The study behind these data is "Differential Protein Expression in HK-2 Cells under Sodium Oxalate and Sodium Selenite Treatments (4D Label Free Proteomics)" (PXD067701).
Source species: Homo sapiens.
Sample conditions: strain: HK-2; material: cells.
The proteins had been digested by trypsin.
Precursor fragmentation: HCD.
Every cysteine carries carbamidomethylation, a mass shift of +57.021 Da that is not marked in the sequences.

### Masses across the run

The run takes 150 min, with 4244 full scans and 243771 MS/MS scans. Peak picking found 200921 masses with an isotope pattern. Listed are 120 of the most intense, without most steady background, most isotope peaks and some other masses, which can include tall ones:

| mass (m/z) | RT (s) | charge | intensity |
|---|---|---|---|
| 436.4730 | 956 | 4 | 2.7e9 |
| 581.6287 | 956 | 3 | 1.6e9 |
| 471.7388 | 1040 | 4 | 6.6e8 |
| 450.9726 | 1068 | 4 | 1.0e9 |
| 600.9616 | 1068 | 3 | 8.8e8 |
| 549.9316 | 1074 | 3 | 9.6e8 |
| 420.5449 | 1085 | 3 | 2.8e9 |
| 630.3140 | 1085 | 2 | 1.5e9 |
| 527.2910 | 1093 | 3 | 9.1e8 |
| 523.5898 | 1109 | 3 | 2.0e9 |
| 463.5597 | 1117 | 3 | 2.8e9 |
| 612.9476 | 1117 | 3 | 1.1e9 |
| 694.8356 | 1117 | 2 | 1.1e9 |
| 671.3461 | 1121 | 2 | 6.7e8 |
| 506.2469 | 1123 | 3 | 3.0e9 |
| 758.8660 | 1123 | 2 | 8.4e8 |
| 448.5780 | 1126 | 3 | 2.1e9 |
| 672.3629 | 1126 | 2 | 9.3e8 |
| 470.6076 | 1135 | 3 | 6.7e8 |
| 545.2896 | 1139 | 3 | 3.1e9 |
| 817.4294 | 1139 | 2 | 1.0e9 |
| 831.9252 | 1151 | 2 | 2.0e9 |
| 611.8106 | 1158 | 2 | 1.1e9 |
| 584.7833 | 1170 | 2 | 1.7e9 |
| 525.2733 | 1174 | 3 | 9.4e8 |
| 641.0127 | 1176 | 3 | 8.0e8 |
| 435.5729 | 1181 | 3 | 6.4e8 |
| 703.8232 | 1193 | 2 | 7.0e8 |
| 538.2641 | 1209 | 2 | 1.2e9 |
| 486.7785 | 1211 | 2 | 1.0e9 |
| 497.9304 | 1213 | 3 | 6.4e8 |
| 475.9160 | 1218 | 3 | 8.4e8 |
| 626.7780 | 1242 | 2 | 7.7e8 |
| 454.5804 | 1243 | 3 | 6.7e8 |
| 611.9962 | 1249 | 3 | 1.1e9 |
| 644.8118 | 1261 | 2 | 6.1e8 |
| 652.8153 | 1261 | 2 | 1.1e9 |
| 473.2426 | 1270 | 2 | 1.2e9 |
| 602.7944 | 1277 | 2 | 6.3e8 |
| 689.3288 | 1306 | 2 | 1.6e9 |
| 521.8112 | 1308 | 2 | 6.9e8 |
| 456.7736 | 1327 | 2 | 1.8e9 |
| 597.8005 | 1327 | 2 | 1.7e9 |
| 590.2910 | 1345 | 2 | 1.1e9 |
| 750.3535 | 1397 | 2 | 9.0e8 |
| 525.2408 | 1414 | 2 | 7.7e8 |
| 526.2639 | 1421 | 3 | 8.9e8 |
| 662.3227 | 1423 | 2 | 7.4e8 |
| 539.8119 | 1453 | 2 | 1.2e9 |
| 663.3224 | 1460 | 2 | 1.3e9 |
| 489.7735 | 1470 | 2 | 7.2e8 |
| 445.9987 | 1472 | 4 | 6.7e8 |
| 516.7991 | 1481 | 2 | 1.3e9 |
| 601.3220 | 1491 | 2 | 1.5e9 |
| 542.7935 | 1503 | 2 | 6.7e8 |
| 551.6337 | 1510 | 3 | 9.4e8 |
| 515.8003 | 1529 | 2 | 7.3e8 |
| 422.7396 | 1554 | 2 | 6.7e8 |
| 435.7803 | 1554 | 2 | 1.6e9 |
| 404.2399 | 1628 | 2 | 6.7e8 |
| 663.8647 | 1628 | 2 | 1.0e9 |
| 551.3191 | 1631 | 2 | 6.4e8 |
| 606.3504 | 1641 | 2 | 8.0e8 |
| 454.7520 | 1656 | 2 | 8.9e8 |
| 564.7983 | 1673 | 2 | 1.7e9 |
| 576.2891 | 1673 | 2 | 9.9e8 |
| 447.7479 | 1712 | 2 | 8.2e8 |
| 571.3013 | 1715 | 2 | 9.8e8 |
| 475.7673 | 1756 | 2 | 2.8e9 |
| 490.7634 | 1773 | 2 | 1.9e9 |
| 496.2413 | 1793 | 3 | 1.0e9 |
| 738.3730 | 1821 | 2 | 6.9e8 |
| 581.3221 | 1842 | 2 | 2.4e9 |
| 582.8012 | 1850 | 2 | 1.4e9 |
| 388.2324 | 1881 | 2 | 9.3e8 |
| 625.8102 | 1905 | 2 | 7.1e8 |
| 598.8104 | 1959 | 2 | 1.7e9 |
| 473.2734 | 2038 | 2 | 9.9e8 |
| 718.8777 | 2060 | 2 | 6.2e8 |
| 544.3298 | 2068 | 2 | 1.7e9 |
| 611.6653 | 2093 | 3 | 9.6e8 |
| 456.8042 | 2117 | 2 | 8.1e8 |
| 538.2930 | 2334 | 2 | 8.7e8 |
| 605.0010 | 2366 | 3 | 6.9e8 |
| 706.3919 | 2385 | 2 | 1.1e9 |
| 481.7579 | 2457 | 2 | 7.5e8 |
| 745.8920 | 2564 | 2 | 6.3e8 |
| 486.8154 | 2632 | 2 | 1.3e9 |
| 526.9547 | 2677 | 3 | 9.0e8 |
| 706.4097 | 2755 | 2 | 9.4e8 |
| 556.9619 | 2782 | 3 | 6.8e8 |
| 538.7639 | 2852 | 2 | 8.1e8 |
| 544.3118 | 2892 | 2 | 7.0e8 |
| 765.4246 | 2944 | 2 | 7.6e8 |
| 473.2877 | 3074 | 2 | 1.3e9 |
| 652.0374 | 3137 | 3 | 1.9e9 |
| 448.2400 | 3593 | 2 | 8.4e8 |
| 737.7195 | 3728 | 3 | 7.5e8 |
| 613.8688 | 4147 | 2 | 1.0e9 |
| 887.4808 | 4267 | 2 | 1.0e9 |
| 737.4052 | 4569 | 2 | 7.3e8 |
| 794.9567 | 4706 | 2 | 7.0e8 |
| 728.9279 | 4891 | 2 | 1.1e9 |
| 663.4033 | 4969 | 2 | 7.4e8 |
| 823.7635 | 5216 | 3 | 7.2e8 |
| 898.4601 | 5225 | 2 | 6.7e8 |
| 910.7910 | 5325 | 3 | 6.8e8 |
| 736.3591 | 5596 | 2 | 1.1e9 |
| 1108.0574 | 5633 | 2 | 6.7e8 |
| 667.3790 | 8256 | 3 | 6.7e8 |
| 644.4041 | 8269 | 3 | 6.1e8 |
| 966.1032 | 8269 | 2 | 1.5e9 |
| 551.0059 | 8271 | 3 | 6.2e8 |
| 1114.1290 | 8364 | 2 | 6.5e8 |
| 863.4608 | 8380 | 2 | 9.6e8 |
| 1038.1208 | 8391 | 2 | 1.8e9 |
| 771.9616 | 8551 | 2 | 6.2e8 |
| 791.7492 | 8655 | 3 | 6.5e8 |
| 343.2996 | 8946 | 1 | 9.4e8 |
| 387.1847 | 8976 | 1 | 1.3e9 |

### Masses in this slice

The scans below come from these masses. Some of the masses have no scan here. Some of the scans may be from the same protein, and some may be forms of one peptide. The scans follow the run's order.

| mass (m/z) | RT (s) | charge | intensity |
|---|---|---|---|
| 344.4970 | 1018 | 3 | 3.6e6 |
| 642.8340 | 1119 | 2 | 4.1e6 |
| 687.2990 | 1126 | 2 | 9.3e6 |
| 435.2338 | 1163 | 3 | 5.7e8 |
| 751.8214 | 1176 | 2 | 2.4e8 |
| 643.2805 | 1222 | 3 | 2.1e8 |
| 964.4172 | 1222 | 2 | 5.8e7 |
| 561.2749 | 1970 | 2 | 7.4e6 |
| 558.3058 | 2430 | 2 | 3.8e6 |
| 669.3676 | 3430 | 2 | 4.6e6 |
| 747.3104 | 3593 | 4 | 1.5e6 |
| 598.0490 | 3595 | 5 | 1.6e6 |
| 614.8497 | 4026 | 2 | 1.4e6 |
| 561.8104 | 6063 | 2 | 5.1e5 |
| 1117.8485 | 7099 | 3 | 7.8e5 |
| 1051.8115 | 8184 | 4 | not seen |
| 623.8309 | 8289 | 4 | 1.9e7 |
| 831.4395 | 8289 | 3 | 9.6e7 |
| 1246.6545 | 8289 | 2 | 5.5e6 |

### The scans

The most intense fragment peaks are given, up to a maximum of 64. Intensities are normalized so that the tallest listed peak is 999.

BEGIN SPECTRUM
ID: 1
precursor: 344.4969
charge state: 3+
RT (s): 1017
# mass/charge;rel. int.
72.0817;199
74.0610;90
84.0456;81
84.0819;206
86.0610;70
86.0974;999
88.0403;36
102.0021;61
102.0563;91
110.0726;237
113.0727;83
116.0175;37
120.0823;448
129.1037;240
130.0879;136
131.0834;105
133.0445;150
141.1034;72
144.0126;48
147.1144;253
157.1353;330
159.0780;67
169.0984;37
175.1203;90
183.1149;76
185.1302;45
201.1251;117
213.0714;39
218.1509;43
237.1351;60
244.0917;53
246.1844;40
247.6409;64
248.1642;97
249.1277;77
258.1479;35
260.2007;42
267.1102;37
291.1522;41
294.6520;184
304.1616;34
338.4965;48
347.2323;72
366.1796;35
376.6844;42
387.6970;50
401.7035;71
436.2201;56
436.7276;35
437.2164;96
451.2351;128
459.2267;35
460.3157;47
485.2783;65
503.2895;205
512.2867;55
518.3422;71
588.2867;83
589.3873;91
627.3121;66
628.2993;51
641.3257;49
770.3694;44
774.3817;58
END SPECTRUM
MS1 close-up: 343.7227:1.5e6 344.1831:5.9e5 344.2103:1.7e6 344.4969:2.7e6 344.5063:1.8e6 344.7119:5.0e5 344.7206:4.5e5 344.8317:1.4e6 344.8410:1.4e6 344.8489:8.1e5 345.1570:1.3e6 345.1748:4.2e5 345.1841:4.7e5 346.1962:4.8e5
Likeliest peptide: CPFDEHVK
Certainty: 0.99
Runners-up: none
From: Albumin (ALB, P02769, Bos taurus), a common contaminant
What each peak is:
ion	m/z
y1 +K	147.11
y1²⁺	74.06
y2 +V	246.18
y4 +EH	512.29
y5 +D	627.31
y6 +F	774.38
y6²⁺	387.70
y7²⁺ +P	436.22
y7³⁺	291.15
y1-H2O	129.10
y1-NH3	130.09
y4-H2O²⁺	247.64
a1	133.04
p-H2O³⁺	338.50
int EHV	366.18
immonium V	72.08
immonium E-H2O	84.05
immonium K-NH3	84.08
immonium D	88.04
immonium E	102.06
immonium H	110.07
immonium F	120.08

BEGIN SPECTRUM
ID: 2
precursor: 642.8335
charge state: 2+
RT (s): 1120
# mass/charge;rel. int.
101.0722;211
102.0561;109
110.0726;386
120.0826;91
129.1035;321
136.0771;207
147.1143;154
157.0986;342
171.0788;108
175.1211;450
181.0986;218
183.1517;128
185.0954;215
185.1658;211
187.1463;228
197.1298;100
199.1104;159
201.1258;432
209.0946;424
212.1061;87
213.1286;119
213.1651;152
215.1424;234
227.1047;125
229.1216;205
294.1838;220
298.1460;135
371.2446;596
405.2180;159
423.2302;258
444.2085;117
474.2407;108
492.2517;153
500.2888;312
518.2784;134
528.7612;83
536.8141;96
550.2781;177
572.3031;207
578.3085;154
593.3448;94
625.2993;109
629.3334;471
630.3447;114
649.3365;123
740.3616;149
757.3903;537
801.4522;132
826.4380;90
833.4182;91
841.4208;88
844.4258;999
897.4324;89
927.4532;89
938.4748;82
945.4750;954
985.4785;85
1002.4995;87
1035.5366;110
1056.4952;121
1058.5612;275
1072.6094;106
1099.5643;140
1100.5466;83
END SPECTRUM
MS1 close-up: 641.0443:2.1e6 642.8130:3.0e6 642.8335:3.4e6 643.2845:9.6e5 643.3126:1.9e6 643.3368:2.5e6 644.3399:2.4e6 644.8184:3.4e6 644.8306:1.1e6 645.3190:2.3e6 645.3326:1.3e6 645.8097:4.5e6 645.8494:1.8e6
Likeliest peptide: EPITSQEEPVR
Certainty: 0.99
Runners-up: none
From: CTP synthase 1 (CTPS1, P17812)
What each peak is:
ion	m/z
y1 +R	175.12
y3 +PV	371.24
y4 +E	500.29
y5 +E	629.33
y6 +Q	757.39
y7 +S	844.43
y8 +T	945.48
y9 +I	1058.56
y10²⁺ +P	578.31
b2 +EP	227.10
y6-NH3	740.36
b2-H2O	209.09
b4-H2O	423.23
a1	102.06
a2	199.11
int IT-CO	187.15
int PV	197.13
int IT	215.14
immonium Q	101.07

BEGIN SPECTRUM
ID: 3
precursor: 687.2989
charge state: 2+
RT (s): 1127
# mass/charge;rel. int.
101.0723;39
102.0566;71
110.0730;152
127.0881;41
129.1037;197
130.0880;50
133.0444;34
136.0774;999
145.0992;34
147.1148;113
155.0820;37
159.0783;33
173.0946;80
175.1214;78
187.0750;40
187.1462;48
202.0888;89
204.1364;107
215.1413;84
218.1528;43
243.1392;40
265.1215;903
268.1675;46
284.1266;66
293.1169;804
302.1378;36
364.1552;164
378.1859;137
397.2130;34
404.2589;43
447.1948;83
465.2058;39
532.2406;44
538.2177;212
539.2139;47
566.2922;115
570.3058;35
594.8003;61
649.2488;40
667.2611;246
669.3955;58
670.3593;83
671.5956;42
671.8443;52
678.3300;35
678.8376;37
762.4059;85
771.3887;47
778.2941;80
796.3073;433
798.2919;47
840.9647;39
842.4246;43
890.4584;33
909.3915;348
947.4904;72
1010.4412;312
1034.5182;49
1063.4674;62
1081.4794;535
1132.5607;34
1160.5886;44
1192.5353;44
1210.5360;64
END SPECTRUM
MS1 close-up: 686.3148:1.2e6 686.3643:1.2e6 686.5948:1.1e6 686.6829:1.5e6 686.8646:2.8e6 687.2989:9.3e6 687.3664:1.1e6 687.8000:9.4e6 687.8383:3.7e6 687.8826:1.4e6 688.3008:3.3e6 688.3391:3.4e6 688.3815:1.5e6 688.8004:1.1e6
Likeliest peptide: YEATLEECCAK
Certainty: 0.99
Runners-up: none
From: Albumin (ALB, P02769, Bos taurus), a common contaminant
What each peak is:
ion	m/z
y1 +K	147.11
y2 +A	218.15
y3 +C	378.19
y4 +C	538.22
y5 +E	667.26
y6 +E	796.31
y7 +L	909.39
y8 +T	1010.44
y9 +A	1081.48
b2 +YE	293.12
b3 +A	364.16
b4 +T	465.21
y1-H2O	129.10
y1-NH3	130.09
y5-H2O	649.25
y6-H2O	778.29
y9-H2O	1063.47
y9-H2O²⁺	532.24
b4-H2O	447.19
a2	265.12
int AT-CO	145.10
int AT-H2O	155.08
int AT	173.09
int TL-CO	187.15
int TL	215.14
int LE	243.14
int EAT-H2O	284.13
int EAT	302.14
immonium E	102.06
immonium C(cam)	133.04
immonium Y	136.08

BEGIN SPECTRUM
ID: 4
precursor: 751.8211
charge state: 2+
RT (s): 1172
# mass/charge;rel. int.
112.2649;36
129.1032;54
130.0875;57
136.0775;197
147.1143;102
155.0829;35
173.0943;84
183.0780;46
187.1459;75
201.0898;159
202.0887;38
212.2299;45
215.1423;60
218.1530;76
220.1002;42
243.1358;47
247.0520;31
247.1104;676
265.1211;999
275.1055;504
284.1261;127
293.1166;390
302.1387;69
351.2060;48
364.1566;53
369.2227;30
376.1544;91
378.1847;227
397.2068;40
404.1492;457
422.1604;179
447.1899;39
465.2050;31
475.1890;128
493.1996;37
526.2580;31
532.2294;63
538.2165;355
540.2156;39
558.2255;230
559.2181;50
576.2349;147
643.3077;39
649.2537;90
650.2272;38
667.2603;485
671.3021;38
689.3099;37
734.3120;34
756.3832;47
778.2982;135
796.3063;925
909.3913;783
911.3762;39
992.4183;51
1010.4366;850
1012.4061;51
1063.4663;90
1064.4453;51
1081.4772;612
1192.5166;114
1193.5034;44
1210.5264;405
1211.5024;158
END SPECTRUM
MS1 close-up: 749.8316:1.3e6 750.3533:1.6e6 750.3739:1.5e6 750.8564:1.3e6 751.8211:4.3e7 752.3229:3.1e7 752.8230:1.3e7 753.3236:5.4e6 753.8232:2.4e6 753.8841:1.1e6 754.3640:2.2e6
Relative to scan 3, the neutral mass is about 129.04 Da heavier. Recurring here: scan 3's y2, y3, y4, y5, y6, y7, y8 and y9. Moved by the same mass: that scan's b2 to 422.16 (b3 here), b3 to 493.20 (b4 here).
Likeliest peptide: EYEATLEECCAK
Certainty: 0.99
Runners-up: none
From: Albumin (ALB, P02769, Bos taurus), a common contaminant
What each peak is:
ion	m/z
y1 +K	147.11
y2 +A	218.15
y3 +C	378.18
y4 +C	538.22
y5 +E	667.26
y6 +E	796.31
y7 +L	909.39
y8 +T	1010.44
y9 +A	1081.48
y10 +E	1210.53
b2 +EY	293.12
b3 +E	422.16
b4 +A	493.20
y1-H2O	129.10
y1-NH3	130.09
y5-H2O	649.25
y6-H2O	778.30
y9-H2O	1063.47
y9-NH3	1064.45
y10-H2O	1192.52
y10-NH3	1193.50
b2-H2O	275.11
b3-H2O	404.15
b4-H2O	475.19
b5-H2O	576.23
a2	265.12
a4	465.21
int AT-H2O	155.08
int AT	173.09
int EA-H2O	183.08
int TL-CO	187.15
int EA	201.09
int TL	215.14
int LE	243.14
int EAT-H2O	284.13
int EAT	302.14
int YEA	364.16
immonium Y	136.08

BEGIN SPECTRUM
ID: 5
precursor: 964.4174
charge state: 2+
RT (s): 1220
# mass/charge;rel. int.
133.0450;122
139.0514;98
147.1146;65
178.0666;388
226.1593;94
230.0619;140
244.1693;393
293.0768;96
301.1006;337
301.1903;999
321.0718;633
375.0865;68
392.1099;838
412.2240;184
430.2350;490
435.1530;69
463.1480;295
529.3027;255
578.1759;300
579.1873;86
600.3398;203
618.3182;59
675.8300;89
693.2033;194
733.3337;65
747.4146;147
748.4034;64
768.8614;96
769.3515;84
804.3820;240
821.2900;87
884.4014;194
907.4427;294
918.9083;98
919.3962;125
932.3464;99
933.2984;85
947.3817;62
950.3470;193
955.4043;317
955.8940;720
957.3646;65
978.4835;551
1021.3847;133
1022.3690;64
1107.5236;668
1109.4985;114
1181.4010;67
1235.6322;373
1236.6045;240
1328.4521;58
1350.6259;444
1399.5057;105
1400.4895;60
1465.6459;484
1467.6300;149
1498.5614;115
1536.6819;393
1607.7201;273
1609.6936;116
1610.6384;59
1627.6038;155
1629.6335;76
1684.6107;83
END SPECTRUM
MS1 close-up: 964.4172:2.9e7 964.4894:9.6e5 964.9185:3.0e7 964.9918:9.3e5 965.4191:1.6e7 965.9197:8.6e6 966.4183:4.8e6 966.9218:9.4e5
Likeliest peptide: CCAADDKEACFAVEGPK
Certainty: 0.99
Runners-up: none
From: Albumin (ALB, P02769, Bos taurus), a common contaminant
What each peak is:
ion	m/z
y1 +K	147.11
y2 +P	244.17
y3 +G	301.19
y4 +E	430.24
y5 +V	529.30
y6 +A	600.34
y7 +F	747.41
y8 +C	907.44
y9 +A	978.48
y10 +E	1107.52
y11 +K	1235.63
y11²⁺	618.32
y12 +D	1350.63
y12²⁺	675.83
y13²⁺ +D	733.33
y14²⁺ +A	768.86
y15 +A	1607.72
y15²⁺	804.38
y16²⁺ +C	884.40
b2 +CC	321.07
b3 +A	392.11
b4 +A	463.15
b5 +D	578.18
b6 +D	693.20
b7 +K	821.29
b8 +E	950.35
b9 +A	1021.38
b10 +C	1181.40
b12 +FA	1399.51
b13 +V	1498.56
b14 +E	1627.60
y2-H2O	226.16
y4-H2O	412.22
b8-H2O	932.35
b8-NH3	933.30
b14-NH3	1610.64
a1	133.05
a2	293.08
a4	435.15
p-H2O²⁺	955.40
p-NH3²⁺	955.89

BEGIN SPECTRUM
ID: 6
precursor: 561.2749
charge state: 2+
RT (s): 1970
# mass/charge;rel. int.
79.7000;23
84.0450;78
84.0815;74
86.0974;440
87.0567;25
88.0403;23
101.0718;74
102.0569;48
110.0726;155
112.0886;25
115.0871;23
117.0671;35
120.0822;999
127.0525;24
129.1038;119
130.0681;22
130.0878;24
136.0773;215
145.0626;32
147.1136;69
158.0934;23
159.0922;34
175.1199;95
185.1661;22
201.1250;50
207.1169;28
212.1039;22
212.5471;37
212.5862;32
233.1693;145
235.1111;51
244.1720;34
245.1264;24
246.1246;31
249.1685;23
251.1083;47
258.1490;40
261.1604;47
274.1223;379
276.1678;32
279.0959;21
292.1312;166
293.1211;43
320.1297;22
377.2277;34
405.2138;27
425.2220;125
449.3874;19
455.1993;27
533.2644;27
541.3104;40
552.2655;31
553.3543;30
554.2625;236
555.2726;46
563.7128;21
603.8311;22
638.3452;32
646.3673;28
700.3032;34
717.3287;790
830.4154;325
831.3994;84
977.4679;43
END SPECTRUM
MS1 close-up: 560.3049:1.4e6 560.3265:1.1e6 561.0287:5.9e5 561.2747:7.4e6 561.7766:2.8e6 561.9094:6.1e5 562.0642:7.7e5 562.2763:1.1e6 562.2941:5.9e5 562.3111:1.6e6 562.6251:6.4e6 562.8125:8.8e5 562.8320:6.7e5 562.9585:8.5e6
Likeliest peptide: GSFLYEYSR
Certainty: 0.99
Runners-up: none
From: Albumin (ALB, P02769, Bos taurus), a common contaminant
What each peak is:
ion	m/z
y1 +R	175.12
y3 +YS	425.22
y4 +E	554.26
y5 +Y	717.33
y6 +L	830.42
y7 +F	977.47
b2 +GS	145.06
b3 +F	292.13
b4 +L	405.21
y1-NH3	158.09
y2-NH3	245.13
y5-NH3	700.30
b2-H2O	127.05
b3-H2O	274.12
a2	117.07
p-H2O²⁺	552.27
int SF-CO	207.12
int FL-CO	233.17
int SF	235.11
int FL	261.16
immonium E-H2O	84.05
immonium L/I	86.10
immonium E	102.06
immonium R-NH3	112.09
immonium F	120.08
immonium Y	136.08

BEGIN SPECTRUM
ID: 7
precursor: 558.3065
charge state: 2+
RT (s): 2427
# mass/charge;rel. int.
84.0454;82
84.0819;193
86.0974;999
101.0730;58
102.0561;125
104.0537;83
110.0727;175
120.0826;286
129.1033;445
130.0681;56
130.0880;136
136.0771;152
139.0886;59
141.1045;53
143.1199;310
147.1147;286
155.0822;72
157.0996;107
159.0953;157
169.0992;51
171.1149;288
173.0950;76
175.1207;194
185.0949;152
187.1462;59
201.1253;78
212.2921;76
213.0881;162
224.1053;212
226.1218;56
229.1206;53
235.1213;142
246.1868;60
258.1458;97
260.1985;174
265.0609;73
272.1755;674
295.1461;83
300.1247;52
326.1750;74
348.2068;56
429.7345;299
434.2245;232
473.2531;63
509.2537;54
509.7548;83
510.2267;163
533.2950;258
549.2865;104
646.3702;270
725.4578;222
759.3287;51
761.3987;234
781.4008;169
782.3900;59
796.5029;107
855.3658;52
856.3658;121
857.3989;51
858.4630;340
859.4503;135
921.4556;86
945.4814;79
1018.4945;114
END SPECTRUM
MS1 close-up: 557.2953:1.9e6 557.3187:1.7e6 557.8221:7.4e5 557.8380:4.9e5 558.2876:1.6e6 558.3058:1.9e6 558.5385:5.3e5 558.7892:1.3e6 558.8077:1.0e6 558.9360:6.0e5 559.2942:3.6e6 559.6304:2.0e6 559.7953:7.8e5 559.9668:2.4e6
Likeliest peptide: GLSPDLVVCR
Certainty: 0.99
Runners-up: none
From: CTP synthase 1 (CTPS1, P17812)
What each peak is:
ion	m/z
y1 +R	175.12
y3 +VC	434.22
y4 +V	533.30
y5 +L	646.37
y6 +D	761.40
y7 +P	858.46
y7²⁺	429.73
y8 +S	945.48
y8²⁺	473.25
b2 +GL	171.11
b3 +S	258.15
a2	143.12
p-H2O²⁺	549.29
int SPD	300.12
int PDL	326.18
immonium L/I	86.10

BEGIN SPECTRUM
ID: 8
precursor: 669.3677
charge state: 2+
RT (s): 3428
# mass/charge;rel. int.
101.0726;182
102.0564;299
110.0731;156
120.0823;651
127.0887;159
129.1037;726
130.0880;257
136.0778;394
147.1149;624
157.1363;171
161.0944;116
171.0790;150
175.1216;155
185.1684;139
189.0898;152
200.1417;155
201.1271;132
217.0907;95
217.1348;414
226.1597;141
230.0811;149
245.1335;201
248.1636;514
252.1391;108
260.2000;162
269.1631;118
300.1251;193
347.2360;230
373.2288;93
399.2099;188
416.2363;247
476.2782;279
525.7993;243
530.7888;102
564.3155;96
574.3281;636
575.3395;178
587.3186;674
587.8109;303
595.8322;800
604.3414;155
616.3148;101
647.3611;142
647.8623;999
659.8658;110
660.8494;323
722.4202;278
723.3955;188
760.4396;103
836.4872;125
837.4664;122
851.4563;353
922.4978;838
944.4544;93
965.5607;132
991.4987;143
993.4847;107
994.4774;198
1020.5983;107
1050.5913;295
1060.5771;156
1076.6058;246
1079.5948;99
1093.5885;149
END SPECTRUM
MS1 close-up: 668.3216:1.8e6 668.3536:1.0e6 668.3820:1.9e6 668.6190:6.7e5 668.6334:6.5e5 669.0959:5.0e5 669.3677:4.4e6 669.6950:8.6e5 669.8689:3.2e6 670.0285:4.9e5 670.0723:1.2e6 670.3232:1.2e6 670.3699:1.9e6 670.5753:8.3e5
Likeliest peptide: [+43.0058]-FPKAEFVEVTK
Certainty: 0.60
Runners-up: FPK[+43.0058]AEFVEVTK (0.25)
Localization is not certain.
From: Albumin (ALB, P02769, Bos taurus), a common contaminant
What each peak is (top candidate):
ion	m/z
y1 +K	147.11
y2 +T	248.16
y3 +V	347.24
y4 +E	476.28
y5 +V	575.34
y6 +F	722.42
y7 +E	851.46
y8 +A	922.50
y9 +K	1050.59
y9²⁺	525.80
y10²⁺ +P	574.33
b3 +[+43.0058]-FPK	416.24
b5 +AE	616.31
b8 +FVE	991.50
y1-H2O	129.10
y1-NH3	130.09
b3-NH3	399.21
p-NH3²⁺	660.85
immonium E	102.06
immonium F	120.08

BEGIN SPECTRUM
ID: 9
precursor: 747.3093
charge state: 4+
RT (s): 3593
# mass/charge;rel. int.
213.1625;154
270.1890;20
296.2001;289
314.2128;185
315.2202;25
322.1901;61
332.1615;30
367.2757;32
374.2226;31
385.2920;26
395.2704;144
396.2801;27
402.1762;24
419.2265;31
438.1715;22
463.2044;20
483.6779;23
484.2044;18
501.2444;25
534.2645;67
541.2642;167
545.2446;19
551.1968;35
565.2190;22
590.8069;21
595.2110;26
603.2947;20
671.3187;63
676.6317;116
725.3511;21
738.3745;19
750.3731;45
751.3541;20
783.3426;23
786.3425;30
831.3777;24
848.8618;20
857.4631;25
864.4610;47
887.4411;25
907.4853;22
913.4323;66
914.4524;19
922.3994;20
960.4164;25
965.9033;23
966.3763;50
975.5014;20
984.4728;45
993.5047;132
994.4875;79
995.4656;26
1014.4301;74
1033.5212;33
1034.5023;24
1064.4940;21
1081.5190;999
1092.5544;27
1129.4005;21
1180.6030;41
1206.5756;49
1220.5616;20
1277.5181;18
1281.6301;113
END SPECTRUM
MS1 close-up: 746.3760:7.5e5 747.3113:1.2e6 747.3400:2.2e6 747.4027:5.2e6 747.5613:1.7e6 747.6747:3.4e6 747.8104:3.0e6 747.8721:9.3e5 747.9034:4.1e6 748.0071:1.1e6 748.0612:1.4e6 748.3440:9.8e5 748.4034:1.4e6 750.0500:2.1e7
Likeliest peptide: HHCCPGCGYFCTAGTFLECHPDFR
Certainty: 0.60
Runners-up: something unlisted (0.40)
From: Histone-lysine N-methyltransferase EHMT2 (EHMT2, Q96KQ7), if the peptide is right
What each peak is:
ion	m/z
y2 +FR	322.19
y4 +PD	534.26
y5 +H	671.32
y6 +C	831.38
y7 +E	960.42
y9 +FL	1220.56
y12²⁺ +AGT	725.35
b9	1129.40

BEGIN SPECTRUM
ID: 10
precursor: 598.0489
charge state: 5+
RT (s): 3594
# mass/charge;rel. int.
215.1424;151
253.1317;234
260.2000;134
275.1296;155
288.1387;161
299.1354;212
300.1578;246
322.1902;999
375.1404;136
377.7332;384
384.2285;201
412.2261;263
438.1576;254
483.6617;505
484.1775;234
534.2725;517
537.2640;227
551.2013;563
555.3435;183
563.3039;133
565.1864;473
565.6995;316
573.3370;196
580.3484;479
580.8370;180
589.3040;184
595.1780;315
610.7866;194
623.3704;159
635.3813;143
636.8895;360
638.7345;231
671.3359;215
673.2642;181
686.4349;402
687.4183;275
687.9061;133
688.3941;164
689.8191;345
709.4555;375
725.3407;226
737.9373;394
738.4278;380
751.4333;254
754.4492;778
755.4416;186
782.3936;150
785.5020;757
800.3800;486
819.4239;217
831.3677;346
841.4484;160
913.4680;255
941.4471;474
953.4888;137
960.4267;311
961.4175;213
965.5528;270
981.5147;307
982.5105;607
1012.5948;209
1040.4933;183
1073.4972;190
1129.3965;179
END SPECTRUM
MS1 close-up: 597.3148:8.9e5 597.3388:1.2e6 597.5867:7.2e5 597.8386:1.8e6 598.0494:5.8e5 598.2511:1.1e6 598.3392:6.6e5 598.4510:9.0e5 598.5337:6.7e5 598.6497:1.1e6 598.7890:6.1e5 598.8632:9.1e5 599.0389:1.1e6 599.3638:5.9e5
Likeliest peptide: HHCCPGCGYFCTAGTFLECHPDFR
Certainty: 0.99
Runners-up: none
From: Histone-lysine N-methyltransferase EHMT2 (EHMT2, Q96KQ7)
What each peak is:
ion	m/z
y2 +FR	322.19
y4 +PD	534.27
y5 +H	671.34
y6 +C	831.37
y7 +E	960.43
y8 +L	1073.50
y9²⁺ +F	610.79
y11²⁺ +GT	689.82
y12²⁺ +A	725.34
b2 +HH	275.13
b6²⁺	375.14
b8²⁺ +CG	483.66
b9 +Y	1129.40
b9²⁺	565.19
b10²⁺ +F	638.73

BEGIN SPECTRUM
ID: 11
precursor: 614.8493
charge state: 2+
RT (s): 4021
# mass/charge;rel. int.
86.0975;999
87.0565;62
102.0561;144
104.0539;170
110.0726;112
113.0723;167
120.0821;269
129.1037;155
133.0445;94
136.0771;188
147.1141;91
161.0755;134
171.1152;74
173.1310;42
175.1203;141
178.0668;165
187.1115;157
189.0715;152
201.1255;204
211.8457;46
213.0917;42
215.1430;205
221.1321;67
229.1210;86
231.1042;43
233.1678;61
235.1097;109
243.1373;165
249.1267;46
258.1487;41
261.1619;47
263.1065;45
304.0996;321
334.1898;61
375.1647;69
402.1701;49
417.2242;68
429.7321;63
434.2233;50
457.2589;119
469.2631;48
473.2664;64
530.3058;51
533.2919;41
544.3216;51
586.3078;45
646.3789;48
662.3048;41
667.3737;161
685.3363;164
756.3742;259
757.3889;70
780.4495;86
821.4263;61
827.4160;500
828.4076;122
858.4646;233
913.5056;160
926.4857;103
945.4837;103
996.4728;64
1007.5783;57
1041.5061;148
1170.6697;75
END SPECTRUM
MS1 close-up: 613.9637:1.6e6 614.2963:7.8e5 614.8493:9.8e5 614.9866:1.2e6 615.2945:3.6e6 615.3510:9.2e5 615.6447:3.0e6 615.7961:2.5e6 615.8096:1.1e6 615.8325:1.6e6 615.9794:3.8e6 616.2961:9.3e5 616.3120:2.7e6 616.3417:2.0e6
Relative to scan 7, this peptide measures about 113.09 Da heavier. The peaks in common include that scan's y1, y3, y4, y5, y7, y7²⁺ and y8.
Likeliest peptide: LGLSPDLVVCR
Certainty: 0.95
Runners-up: none
From: CTP synthase 1 (CTPS1, P17812)
What each peak is:
ion	m/z
y1 +R	175.12
y3 +VC	434.22
y4 +V	533.29
y5 +L	646.38
y7 +PD	858.46
y7²⁺	429.73
y8 +S	945.48
b2 +LG	171.12
int GLS	258.15
immonium L/I	86.10
immonium C(cam)	133.04

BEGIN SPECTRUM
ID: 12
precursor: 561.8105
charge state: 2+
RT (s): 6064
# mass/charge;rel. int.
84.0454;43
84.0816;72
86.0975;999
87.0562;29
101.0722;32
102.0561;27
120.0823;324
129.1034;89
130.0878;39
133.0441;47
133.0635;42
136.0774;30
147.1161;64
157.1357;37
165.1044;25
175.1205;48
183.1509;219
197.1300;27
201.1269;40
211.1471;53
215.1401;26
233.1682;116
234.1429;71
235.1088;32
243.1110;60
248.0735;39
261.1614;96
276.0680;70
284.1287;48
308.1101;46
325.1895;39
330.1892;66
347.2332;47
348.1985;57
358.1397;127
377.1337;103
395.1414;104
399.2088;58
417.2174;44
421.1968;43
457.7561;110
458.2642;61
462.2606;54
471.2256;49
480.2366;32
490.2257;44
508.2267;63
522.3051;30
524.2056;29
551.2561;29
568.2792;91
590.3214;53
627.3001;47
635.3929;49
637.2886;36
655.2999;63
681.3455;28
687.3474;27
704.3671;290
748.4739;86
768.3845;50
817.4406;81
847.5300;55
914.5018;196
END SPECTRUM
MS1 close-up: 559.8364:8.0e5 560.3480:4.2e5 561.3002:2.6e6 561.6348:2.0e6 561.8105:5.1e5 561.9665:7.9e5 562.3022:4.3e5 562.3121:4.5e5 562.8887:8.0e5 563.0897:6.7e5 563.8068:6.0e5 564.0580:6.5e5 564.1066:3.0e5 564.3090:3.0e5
Likeliest peptide: DCVLLFLSR
Certainty: 0.70
Runners-up: something unlisted (0.30)
From: Histone-lysine N-methyltransferase EHMT2 (EHMT2, Q96KQ7), if the peptide is right
What each peak is:
ion	m/z
y1 +R	175.12
y4 +FLS	522.31
y5 +L	635.39
y6 +L	748.47
y7 +V	847.53
b2 +DC	276.07
a2	248.07
immonium L/I	86.10
immonium F	120.08
immonium C(cam)	133.04

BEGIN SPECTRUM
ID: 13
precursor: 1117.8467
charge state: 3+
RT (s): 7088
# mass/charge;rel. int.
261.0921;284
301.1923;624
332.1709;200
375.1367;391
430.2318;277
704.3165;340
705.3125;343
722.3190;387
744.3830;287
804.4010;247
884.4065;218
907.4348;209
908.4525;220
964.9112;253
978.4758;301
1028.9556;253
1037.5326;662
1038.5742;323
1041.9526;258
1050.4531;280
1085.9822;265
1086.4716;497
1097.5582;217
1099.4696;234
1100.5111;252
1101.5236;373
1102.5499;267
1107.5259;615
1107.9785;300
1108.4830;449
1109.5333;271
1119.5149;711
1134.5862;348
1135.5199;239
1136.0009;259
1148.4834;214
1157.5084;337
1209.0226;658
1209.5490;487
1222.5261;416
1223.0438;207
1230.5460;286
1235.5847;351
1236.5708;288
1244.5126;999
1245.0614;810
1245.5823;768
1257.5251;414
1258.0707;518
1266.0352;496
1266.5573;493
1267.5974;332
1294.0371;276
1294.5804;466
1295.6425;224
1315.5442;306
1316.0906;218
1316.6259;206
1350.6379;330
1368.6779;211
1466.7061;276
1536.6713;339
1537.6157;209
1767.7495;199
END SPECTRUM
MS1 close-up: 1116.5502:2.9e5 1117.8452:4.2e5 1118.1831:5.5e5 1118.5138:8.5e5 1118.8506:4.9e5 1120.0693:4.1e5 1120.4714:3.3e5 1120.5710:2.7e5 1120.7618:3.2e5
Likeliest peptide: unassigned

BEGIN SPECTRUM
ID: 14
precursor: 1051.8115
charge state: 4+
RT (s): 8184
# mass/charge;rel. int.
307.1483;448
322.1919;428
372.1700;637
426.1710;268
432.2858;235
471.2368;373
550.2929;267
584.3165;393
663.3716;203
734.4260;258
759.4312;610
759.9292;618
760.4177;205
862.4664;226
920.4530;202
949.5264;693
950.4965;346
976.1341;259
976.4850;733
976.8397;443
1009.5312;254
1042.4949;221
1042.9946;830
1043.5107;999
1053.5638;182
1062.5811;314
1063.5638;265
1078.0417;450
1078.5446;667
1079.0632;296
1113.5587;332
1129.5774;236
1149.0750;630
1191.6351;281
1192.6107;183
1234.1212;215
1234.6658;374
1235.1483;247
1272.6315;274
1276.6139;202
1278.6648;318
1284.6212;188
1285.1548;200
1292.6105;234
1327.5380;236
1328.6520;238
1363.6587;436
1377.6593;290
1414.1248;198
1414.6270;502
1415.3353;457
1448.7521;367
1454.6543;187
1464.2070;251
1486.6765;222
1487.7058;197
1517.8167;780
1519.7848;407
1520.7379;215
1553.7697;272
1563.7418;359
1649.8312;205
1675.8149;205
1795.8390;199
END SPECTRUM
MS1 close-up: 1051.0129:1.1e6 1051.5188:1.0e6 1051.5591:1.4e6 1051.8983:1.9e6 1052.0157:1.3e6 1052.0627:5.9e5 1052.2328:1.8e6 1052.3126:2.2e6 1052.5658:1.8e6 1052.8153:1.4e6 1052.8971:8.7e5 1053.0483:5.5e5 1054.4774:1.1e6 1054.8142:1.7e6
Likeliest peptide: SHFVLIAGEPLREPVIQHGPFVMNTNEEISQAILDFR
Certainty: 0.90
Runners-up: none
From: Pirin (PIR, O00625)
What each peak is:
ion	m/z
y2 +FR	322.19
y4 +LD	550.29
y5 +I	663.37
y6 +A	734.43
y7 +Q	862.47
y8 +S	949.53
y9 +I	1062.58
y10 +E	1191.64
y14	1649.83
b3 +SHF	372.17
b4 +V	471.24
b5 +L	584.32

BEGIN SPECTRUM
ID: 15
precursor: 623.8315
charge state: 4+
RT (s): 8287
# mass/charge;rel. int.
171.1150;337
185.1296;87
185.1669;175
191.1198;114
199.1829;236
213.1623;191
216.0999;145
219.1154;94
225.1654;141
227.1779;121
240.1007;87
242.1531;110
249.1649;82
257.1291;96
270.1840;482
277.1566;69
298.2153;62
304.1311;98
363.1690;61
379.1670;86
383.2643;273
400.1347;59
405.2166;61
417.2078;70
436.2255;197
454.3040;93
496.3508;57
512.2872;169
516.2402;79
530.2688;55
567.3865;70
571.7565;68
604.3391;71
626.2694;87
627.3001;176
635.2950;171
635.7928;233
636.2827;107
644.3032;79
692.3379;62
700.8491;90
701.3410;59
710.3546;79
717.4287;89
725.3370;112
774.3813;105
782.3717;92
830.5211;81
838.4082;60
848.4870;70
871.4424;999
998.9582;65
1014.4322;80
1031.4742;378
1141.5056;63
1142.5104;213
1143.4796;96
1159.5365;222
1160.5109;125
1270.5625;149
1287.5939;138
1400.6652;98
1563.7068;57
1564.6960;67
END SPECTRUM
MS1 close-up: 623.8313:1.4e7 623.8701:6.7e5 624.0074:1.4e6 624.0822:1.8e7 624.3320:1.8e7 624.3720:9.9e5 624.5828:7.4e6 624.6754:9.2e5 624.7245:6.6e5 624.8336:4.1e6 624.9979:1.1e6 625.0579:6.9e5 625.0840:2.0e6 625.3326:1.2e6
Compared with scan 1, the neutral mass is about 1460.83 Da heavier. Shared peaks include that scan's y4, y5, y6 and y7²⁺.
Likeliest peptide: GLVLIAFSQYLQQCPFDEHVK
Certainty: 0.99
Runners-up: none
From: Albumin (ALB, P02769, Bos taurus), a common contaminant
What each peak is:
ion	m/z
y4	512.29
y5 +D	627.30
y6 +F	774.38
y7 +P	871.44
y7²⁺	436.23
y8 +C	1031.47
y8²⁺	516.24
y9 +Q	1159.54
y10 +Q	1287.59
y10²⁺	644.30
y11 +L	1400.67
y11²⁺	700.85
y12 +Y	1563.71
y12²⁺	782.37
y16²⁺	998.96
b2 +GL	171.12
b3 +V	270.18
b4 +L	383.26
b5 +I	496.35
b6 +A	567.39
y8-NH3	1014.43
y9-H2O	1141.51
y9-NH3	1142.51
y9-NH3²⁺	571.76
y10-NH3	1270.56
y10-H2O²⁺	635.30
y10-NH3²⁺	635.79
y11-NH3²⁺	692.34
int IA	185.13
int LV-CO	185.17
int AF-CO	191.12
int LI-CO	199.18
int LV	213.16
int SQ	216.10
int AF	219.12
int LI	227.18
int LQ	242.15
int QQ	257.13
int YL	277.16
int LIA	298.22
int FSQ	363.17
int SQY	379.17
int QYL	405.22
int PFDEHV	725.34

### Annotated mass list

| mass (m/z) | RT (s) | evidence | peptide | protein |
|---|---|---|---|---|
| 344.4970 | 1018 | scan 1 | CPFDEHVK | ALB of Bos taurus, a contaminant |
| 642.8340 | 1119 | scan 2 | EPITSQEEPVR | CTPS1 |
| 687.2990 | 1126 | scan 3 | YEATLEECCAK | ALB of Bos taurus, a contaminant |
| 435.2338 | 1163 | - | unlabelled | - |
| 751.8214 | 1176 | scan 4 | EYEATLEECCAK | ALB of Bos taurus, a contaminant |
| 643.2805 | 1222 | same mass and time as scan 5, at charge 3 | CCAADDKEACFAVEGPK | ALB of Bos taurus, a contaminant |
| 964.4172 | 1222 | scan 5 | CCAADDKEACFAVEGPK | ALB of Bos taurus, a contaminant |
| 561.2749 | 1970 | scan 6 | GSFLYEYSR | ALB of Bos taurus, a contaminant |
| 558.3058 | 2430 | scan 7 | GLSPDLVVCR | CTPS1 |
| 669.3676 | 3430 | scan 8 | [+43.0058]-FPKAEFVEVTK (site uncertain) | ALB of Bos taurus, a contaminant |
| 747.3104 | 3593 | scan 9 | HHCCPGCGYFCTAGTFLECHPDFR (uncertain) | EHMT2, if the peptide is right |
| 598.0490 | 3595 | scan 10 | HHCCPGCGYFCTAGTFLECHPDFR | EHMT2 |
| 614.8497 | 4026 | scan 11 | LGLSPDLVVCR | CTPS1 |
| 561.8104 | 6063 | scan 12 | DCVLLFLSR (uncertain) | EHMT2, if the peptide is right |
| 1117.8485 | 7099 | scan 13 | unlabelled | - |
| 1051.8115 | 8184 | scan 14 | SHFVLIAGEPLREPVIQHGPFVMNTNEEISQAILDFR | PIR |
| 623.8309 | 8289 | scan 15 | GLVLIAFSQYLQQCPFDEHVK | ALB of Bos taurus, a contaminant |
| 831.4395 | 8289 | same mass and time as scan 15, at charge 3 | GLVLIAFSQYLQQCPFDEHVK | ALB of Bos taurus, a contaminant |
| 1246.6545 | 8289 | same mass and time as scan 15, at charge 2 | GLVLIAFSQYLQQCPFDEHVK | ALB of Bos taurus, a contaminant |

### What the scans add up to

- Scans 1, 3, 4, 5, 6, 8 and 15: 7 peptides of Albumin (ALB, P02769, Bos taurus), a common contaminant. These scans cover residues 45-65, 246-256, 351-359, 375-386 and 581-597 of its 607 residues.
- Scans 2, 7 and 11: 3 peptides of CTP synthase 1 (CTPS1, P17812). These scans cover residues 207-217 and 343-353 of its 591 residues.